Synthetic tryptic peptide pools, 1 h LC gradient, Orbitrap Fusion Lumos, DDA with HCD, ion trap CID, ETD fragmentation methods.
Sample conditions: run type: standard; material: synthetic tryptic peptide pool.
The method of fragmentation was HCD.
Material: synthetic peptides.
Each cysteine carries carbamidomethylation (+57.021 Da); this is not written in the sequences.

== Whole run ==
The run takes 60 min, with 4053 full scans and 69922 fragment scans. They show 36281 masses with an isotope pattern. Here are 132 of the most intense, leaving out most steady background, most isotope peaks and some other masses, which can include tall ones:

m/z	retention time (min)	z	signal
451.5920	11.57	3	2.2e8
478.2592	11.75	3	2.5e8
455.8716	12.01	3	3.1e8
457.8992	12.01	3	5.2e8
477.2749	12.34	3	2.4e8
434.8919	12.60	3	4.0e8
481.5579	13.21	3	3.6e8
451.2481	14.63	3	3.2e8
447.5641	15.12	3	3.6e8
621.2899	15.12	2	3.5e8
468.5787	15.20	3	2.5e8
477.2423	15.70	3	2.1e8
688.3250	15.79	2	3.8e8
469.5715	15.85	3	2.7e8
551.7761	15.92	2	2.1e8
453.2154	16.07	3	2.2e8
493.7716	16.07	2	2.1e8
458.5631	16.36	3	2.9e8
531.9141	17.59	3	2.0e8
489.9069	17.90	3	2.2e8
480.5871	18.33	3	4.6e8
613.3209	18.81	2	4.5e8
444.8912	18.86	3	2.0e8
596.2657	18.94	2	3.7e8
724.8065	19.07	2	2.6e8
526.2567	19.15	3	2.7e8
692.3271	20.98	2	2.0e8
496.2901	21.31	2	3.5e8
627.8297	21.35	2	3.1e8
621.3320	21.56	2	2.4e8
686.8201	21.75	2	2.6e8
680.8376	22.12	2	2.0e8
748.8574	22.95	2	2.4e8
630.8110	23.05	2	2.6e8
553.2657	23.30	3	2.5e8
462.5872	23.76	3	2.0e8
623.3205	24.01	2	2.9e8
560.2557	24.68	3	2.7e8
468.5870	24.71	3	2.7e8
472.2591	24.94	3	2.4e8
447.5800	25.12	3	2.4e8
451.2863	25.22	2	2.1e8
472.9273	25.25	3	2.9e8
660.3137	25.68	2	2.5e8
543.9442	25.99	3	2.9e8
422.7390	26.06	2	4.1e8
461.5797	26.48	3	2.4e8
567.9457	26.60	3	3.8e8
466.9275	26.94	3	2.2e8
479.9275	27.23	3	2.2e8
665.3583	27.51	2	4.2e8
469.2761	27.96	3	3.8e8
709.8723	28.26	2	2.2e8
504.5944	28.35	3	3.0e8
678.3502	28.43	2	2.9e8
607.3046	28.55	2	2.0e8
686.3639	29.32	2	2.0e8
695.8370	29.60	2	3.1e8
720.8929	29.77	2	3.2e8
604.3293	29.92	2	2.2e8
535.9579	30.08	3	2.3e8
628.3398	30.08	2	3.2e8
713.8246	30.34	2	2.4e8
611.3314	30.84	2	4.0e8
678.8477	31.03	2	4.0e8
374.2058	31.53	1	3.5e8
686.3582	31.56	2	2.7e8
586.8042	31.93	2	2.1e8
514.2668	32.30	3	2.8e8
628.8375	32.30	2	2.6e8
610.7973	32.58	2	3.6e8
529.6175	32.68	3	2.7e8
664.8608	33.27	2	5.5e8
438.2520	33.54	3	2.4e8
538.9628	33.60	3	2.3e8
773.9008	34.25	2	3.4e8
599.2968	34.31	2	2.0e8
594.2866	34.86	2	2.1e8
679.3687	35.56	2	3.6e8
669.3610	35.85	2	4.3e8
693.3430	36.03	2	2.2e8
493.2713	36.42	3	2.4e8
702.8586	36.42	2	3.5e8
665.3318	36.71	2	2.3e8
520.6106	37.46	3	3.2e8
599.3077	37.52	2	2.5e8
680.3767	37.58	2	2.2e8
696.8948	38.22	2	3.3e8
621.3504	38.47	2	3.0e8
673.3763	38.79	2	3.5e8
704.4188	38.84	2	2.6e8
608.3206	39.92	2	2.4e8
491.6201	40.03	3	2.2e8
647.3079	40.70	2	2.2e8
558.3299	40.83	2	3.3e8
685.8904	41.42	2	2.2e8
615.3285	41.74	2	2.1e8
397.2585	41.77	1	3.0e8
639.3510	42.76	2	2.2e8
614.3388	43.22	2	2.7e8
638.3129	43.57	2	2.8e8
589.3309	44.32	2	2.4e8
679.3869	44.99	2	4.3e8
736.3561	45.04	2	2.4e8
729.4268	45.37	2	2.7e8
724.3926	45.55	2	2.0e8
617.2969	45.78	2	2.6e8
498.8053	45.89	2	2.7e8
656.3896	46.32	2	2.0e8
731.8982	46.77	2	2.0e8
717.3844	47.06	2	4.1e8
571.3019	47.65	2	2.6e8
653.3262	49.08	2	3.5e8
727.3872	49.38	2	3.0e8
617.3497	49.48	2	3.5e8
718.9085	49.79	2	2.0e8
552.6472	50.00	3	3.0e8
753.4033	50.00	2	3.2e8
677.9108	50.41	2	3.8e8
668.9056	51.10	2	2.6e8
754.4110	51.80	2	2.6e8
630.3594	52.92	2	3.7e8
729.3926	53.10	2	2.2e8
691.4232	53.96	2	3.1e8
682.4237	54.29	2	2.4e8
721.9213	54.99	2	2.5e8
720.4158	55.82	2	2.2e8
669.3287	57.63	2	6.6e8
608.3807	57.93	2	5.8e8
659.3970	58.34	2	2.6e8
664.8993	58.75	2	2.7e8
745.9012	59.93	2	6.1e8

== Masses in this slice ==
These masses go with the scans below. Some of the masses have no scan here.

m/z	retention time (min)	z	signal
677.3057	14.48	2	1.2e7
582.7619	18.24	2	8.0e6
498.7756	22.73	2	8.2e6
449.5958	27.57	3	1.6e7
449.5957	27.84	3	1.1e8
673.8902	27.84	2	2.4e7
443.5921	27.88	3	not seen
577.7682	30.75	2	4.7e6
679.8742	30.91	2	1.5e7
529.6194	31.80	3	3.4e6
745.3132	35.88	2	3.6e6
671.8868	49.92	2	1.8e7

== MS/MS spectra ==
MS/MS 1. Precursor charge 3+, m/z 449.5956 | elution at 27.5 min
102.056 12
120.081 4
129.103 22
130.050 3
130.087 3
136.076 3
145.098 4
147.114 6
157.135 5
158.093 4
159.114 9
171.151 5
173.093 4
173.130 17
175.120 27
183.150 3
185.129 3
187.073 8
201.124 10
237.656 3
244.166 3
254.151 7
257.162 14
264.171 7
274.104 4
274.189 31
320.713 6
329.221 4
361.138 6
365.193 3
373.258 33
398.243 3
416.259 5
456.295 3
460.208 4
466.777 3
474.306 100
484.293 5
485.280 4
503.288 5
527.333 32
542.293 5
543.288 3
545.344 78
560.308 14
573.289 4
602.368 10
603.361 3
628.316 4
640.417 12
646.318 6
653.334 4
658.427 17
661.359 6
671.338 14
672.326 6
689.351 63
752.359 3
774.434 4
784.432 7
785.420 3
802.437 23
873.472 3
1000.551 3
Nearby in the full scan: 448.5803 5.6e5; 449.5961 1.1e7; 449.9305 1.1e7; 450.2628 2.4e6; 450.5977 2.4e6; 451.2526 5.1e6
Assigned peaks:
175.120  y1
274.189  y2
373.258  y3
474.306  y4
237.656  y4(2+)
545.344  y5
658.427  y6
329.221  b3
503.288  b5
560.308  b6
689.351  b7
802.437  b8
873.472  b9
158.093  y1-17
257.162  y2-17
456.295  y4-18
527.333  y5-18
264.171  y5-18(2+)
640.417  y6-18
320.713  y6-18(2+)
1000.551  y10-18
398.243  b4-18
485.280  b5-18
542.293  b6-18
671.338  b7-18
672.326  b7-17
784.432  b8-18
661.359  a7
774.434  a8
145.098  int(AT-28)
157.135  int(LA-28)
173.093  int(AT)
173.130  int(TV-28)
185.129  int(LA)
187.073  int(GE)
201.124  int(TV)
274.104  int(SGE)
361.138  int(SSGE)
102.056  imm. E
543.288  b6-18 M+1
Plausible peptides:
1) KTVSSGELATVVR (99%)

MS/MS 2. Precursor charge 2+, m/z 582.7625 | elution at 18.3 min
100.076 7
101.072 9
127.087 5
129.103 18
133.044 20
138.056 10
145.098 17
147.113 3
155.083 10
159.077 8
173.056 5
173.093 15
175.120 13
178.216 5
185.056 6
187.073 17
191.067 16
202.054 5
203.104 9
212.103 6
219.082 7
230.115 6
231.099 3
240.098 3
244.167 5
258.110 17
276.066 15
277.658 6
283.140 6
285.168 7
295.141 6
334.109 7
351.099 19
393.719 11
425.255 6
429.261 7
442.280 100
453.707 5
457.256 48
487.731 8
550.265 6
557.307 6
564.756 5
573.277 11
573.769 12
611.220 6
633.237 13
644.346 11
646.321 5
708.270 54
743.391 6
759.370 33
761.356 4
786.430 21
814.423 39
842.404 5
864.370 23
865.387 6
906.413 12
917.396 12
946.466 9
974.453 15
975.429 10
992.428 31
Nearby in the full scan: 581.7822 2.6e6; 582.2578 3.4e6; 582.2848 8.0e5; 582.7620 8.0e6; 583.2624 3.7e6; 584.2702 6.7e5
Assigned peaks:
191.067  y2
351.099  y3
611.220  y5
708.270  y6
864.370  y7
992.428  y8
173.093  b2
457.256  b4
277.658  b5(2+)
814.423  b7
974.453  b8
487.731  b8(2+)
173.056  y2-18
155.083  b2-18
283.140  b3-18
145.098  a2
429.261  a4
786.430  a7
946.466  a8
633.237  int(PPYCD)
101.072  imm. Q
133.044  imm. C(cam)
865.387  y7 M+1
Plausible peptides:
1) ATQRPPYCDG (99%)

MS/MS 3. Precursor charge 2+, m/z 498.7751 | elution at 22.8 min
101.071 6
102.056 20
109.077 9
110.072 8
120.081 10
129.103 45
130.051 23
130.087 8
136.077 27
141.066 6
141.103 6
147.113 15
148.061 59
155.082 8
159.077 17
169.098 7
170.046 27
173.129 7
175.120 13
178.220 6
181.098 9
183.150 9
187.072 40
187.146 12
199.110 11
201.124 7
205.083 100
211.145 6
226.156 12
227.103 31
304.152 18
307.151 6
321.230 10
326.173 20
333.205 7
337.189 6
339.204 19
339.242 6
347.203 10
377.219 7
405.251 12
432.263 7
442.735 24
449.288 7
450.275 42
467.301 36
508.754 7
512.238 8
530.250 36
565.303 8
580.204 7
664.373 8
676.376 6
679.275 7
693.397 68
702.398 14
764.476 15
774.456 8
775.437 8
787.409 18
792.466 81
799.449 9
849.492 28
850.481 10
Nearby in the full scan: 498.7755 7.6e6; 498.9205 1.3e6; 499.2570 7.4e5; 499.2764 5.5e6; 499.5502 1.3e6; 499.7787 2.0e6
Assigned peaks:
148.061  y1
205.083  y2
304.152  y3
530.250  y5
226.156  b2
339.242  b3
467.301  b4
693.397  b6
347.203  b6(2+)
792.466  b7
849.492  b8
130.051  y1-18
187.072  y2-18
512.238  y5-18
321.230  b3-18
449.288  b4-18
450.275  b4-17
676.376  b6-17
774.456  b7-18
775.437  b7-17
764.476  a7
183.150  int(PL-28)
199.110  int(PE-28)
211.145  int(PL)
227.103  int(PE)
326.173  int(PEV)
339.204  int(PLQ)
565.303  int(PLQPE)
664.373  int(PLQPEV)
101.071  imm. Q
102.056  imm. E
850.481  b8 M+1
Plausible peptides:
1) KPLQPEVGE (99%)

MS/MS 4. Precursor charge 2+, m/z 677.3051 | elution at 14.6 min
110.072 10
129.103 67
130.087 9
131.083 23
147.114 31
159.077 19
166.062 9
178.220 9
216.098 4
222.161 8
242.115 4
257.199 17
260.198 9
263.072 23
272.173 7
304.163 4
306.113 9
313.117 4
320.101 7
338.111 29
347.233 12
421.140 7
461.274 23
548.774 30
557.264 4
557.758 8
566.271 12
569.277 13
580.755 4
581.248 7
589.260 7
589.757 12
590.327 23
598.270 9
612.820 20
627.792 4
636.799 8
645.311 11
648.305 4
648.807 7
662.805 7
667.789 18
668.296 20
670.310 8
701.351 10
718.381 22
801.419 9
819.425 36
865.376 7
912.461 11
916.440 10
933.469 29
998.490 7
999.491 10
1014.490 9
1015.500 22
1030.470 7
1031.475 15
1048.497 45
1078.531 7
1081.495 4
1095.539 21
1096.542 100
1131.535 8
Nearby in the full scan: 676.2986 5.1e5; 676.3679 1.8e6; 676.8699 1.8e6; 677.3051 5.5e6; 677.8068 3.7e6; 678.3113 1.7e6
Assigned peaks:
147.114  y1
260.198  y2
347.233  y3
461.274  y4
718.381  y6
819.425  y7
933.469  y8
1048.497  y9
598.270  y10(2+)
159.077  b2
306.113  b3
421.140  b4
129.103  y1-18
130.087  y1-17
701.351  y6-17
801.419  y7-18
916.440  y8-17
1031.475  y9-17
1131.535  y10-64
566.271  y10-64(2+)
589.260  y10-18(2+)
589.757  y10-17(2+)
242.115  b3-64
131.083  a2
645.311  precursor-64(2+)
668.296  precursor-18(2+)
216.098  int(NT)
263.072  int(M(+15.99)D)
Plausible peptides:
1) SAM(+15.99)DNTQENSLK (99%)

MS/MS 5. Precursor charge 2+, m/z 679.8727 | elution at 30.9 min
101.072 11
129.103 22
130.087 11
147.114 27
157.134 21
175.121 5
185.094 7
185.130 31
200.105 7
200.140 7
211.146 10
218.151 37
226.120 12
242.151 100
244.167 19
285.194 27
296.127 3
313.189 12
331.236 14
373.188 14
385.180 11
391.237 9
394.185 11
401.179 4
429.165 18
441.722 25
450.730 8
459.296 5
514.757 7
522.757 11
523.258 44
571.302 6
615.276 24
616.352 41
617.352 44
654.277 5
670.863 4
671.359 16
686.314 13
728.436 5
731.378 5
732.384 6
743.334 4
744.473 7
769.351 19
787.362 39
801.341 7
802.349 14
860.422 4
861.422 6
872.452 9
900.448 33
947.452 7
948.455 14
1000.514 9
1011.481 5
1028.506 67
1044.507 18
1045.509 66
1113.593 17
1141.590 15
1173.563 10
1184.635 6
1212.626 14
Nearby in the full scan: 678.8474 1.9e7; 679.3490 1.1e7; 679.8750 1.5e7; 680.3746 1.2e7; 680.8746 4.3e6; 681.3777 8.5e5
Assigned peaks:
147.114  y1
218.151  y2
331.236  y3
459.296  y4
744.473  y7
401.179  b3
615.276  b5
686.314  b6
787.362  b7
394.185  b7(2+)
900.448  b8
450.730  b8(2+)
1028.506  b9
514.757  b9(2+)
1141.590  b10
571.302  b10(2+)
1212.626  b11
129.103  y1-18
130.087  y1-17
200.140  y2-18
769.351  b7-18
385.180  b7-18(2+)
441.722  b8-18(2+)
1011.481  b9-17
373.188  a3
872.452  a8
1000.514  a9
1113.593  a10
1184.635  a11
670.863  precursor-18(2+)
671.359  precursor-17(2+)
313.189  int(QIA)
101.072  imm. Q
Plausible peptides:
1) RDEVDATLQIAK (99%)

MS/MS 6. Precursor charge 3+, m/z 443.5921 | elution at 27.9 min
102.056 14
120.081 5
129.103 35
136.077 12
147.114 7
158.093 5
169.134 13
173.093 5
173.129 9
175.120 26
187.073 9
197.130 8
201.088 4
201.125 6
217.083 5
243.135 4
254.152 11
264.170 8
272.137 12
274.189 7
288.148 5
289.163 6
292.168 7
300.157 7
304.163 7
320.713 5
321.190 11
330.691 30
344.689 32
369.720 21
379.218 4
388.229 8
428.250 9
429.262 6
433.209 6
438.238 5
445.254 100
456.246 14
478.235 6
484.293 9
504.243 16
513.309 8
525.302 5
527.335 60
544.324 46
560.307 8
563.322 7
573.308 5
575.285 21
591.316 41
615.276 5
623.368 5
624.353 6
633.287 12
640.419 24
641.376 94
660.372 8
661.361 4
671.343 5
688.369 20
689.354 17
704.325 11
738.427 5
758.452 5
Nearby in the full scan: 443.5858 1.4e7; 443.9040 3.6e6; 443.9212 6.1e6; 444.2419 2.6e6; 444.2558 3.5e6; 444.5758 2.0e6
Assigned peaks:
175.120  y1
274.189  y2
527.335  y5
264.170  y5(2+)
640.419  y6
320.713  y6(2+)
560.307  b6
689.354  b7
158.093  y1-17
671.343  b7-18
661.361  a7
102.056  imm. E
Plausible peptides:
1) KTVSSGELAT(-18.01)VVR (40%)
2) other (60%)

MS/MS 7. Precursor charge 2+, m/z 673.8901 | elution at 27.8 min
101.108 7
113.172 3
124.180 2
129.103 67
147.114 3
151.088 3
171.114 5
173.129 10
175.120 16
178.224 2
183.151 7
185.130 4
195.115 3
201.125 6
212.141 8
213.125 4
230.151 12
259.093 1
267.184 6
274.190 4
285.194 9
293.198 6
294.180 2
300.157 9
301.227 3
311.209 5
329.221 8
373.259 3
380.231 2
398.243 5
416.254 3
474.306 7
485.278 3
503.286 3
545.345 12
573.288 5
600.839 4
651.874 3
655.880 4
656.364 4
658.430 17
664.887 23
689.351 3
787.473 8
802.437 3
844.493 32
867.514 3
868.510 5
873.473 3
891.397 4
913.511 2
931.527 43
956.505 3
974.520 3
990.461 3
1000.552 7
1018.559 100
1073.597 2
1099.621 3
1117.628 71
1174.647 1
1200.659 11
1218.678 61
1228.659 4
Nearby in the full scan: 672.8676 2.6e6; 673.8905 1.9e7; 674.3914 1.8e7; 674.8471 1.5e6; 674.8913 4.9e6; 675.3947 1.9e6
The same neutral mass as scan 1, at another charge and at about the same time. The peaks in common include scan 1's b8, b9, y1, y2, y3, y4, y5 and y6.
Assigned peaks:
175.120  y1
274.190  y2
373.259  y3
474.306  y4
545.345  y5
658.430  y6
787.473  y7
844.493  y8
931.527  y9
1018.559  y10
1117.628  y11
1218.678  y12
230.151  b2
329.221  b3
416.254  b4
503.286  b5
689.351  b7
802.437  b8
873.473  b9
974.520  b10
1073.597  b11
913.511  y9-18
1000.552  y10-18
1099.621  y11-18
1200.659  y12-18
600.839  y12-18(2+)
212.141  b2-18
213.125  b2-17
311.209  b3-18
398.243  b4-18
485.278  b5-18
956.505  b10-18
101.108  a1
301.227  a3
664.887  precursor-18(2+)
173.129  int(TV-28)
185.130  int(LA)
201.125  int(TV)
300.157  int(GEL)
Plausible peptides:
1) KTVSSGELATVVR (99%)

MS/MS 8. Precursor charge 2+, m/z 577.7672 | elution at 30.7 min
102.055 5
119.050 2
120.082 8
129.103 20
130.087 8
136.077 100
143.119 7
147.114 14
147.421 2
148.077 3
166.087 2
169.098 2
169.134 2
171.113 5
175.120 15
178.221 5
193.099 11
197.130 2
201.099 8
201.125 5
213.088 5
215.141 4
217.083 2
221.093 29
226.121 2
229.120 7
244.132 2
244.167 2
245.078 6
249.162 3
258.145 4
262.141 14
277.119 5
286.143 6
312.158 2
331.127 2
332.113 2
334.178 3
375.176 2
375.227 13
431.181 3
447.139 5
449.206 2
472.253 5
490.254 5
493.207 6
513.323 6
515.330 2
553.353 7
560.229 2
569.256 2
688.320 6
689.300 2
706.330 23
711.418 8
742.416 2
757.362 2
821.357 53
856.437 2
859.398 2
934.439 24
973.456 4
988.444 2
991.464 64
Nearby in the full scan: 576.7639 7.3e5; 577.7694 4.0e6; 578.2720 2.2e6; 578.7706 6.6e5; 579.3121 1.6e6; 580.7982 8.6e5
Assigned peaks:
147.114  y1
262.141  y2
375.227  y3
490.254  y4
706.330  y6
821.357  y7
934.439  y8
991.464  y9
221.093  b2
334.178  b3
449.206  b4
129.103  y1-18
130.087  y1-17
244.132  y2-18
688.320  y6-18
689.300  y6-17
973.456  y9-18
193.099  a2
569.256  precursor-17(2+)
143.119  int(GL-28)
171.113  int(GL)
201.125  int(LD-28)
217.083  int(ES)
229.120  int(LD)
245.078  int(DE)
286.143  int(GLD)
332.113  int(DES)
431.181  int(SDLD)
447.139  int(DESD)
102.055  imm. E
136.077  imm. Y
Plausible peptides:
1) YGLDESDLDK (99%)

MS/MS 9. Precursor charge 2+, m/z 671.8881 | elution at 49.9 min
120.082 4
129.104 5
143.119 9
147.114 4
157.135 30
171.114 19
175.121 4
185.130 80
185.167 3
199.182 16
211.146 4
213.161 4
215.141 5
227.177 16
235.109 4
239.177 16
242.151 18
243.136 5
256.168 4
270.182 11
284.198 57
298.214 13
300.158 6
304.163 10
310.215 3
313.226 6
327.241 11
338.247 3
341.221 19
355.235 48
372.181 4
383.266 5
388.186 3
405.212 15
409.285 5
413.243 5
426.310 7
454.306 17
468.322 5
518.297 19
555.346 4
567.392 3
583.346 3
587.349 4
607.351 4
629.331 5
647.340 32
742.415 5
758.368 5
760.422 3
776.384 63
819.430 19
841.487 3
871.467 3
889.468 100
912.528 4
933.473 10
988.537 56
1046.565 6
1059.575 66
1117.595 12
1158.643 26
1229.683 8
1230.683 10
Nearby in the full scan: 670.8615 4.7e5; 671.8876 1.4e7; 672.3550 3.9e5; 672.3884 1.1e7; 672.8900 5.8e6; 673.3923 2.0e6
Assigned peaks:
304.163  y2
405.212  y3
518.297  y4
647.340  y5
776.384  y6
889.468  y7
988.537  y8
1059.575  y9
1158.643  y10
1229.683  y11
185.130  b2
284.198  b3
355.235  b4
454.306  b5
567.392  b6
388.186  y3-17
629.331  y5-18
758.368  y6-18
157.135  a2
327.241  a4
426.310  a5
143.119  int(AV-28)
171.114  int(AV)
185.167  int(VL-28)
213.161  int(VL)
215.141  int(IT)
242.151  int(AVA)
243.136  int(LE)
270.182  int(VAV)
341.221  int(AVAV)
372.181  int(LEE)
383.266  int(VAVL)
413.243  int(AVLE)
1230.683  y11 M+1
Plausible peptides:
1) IAVAVLEEITRE (99%)

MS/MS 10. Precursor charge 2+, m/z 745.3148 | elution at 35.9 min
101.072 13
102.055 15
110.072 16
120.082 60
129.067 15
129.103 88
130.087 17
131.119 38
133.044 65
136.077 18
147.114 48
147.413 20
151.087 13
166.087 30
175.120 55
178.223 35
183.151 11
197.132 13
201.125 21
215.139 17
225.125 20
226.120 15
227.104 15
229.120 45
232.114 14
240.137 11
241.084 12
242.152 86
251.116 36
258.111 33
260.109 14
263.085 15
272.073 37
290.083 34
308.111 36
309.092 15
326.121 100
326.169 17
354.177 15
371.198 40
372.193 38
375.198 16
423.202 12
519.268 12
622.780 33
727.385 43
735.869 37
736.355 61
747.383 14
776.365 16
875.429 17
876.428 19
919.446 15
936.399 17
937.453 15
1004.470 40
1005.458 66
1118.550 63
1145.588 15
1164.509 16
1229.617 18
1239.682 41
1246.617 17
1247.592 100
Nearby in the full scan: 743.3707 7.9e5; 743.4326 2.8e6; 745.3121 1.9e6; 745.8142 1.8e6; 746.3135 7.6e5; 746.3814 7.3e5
Assigned peaks:
166.087  y1
326.121  y2
372.193  b3
519.268  b4
776.365  b6
936.399  b7
1164.509  b9
308.111  y2-18
226.120  b2-17
354.177  b3-18
101.072  imm. Q
102.055  imm. E
120.082  imm. F
133.044  imm. C(cam)
Plausible peptides:
1) NKEFQECVECF (99%)

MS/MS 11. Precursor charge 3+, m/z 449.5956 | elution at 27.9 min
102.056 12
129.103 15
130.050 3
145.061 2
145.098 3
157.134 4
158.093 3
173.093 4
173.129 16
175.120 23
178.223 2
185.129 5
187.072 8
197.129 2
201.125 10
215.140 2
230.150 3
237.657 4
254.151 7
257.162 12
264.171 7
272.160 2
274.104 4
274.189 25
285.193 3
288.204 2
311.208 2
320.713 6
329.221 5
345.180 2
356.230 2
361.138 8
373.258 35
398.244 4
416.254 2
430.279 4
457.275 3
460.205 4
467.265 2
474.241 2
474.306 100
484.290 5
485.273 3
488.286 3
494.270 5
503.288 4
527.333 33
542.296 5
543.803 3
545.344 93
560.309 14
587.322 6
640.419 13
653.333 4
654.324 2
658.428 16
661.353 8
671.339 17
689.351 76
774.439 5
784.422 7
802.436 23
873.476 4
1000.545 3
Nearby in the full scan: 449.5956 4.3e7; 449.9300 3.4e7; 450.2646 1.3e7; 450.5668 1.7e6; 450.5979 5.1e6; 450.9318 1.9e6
The same precursor as scan 1 and at about the same time. Shared peaks include that scan's b9, y1, y2, y3, y4, y4(2+), y5 and y6.
Assigned peaks:
175.120  y1
274.189  y2
373.258  y3
474.306  y4
237.657  y4(2+)
545.344  y5
658.428  y6
230.150  b2
329.221  b3
416.254  b4
503.288  b5
560.309  b6
689.351  b7
345.180  b7(2+)
802.436  b8
873.476  b9
158.093  y1-17
257.162  y2-17
356.230  y3-17
457.275  y4-17
527.333  y5-18
264.171  y5-18(2+)
640.419  y6-18
320.713  y6-18(2+)
1000.545  y10-18
311.208  b3-18
398.244  b4-18
485.273  b5-18
542.296  b6-18
671.339  b7-18
784.422  b8-18
661.353  a7
774.439  a8
145.061  int(SG)
145.098  int(AT-28)
157.134  int(LA-28)
173.093  int(AT)
173.129  int(TV-28)
185.129  int(LA)
187.072  int(GE)
201.125  int(TV)
254.151  int(ATV-18)
272.160  int(ATV)
274.104  int(SGE)
361.138  int(SSGE)
102.056  imm. E
Plausible peptides:
1) KTVSSGELATVVR (99%)

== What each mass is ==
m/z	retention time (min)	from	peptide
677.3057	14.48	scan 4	SAM(+15.99)DNTQENSLK
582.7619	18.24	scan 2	ATQRPPYCDG
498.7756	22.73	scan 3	KPLQPEVGE
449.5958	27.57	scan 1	KTVSSGELATVVR
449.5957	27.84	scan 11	KTVSSGELATVVR
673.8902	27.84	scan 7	KTVSSGELATVVR
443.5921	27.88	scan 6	KTVSSGELAT(-18.01)VVR (only a guess)
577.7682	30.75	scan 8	YGLDESDLDK
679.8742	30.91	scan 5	RDEVDATLQIAK
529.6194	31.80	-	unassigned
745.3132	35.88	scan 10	NKEFQECVECF
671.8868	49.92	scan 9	IAVAVLEEITRE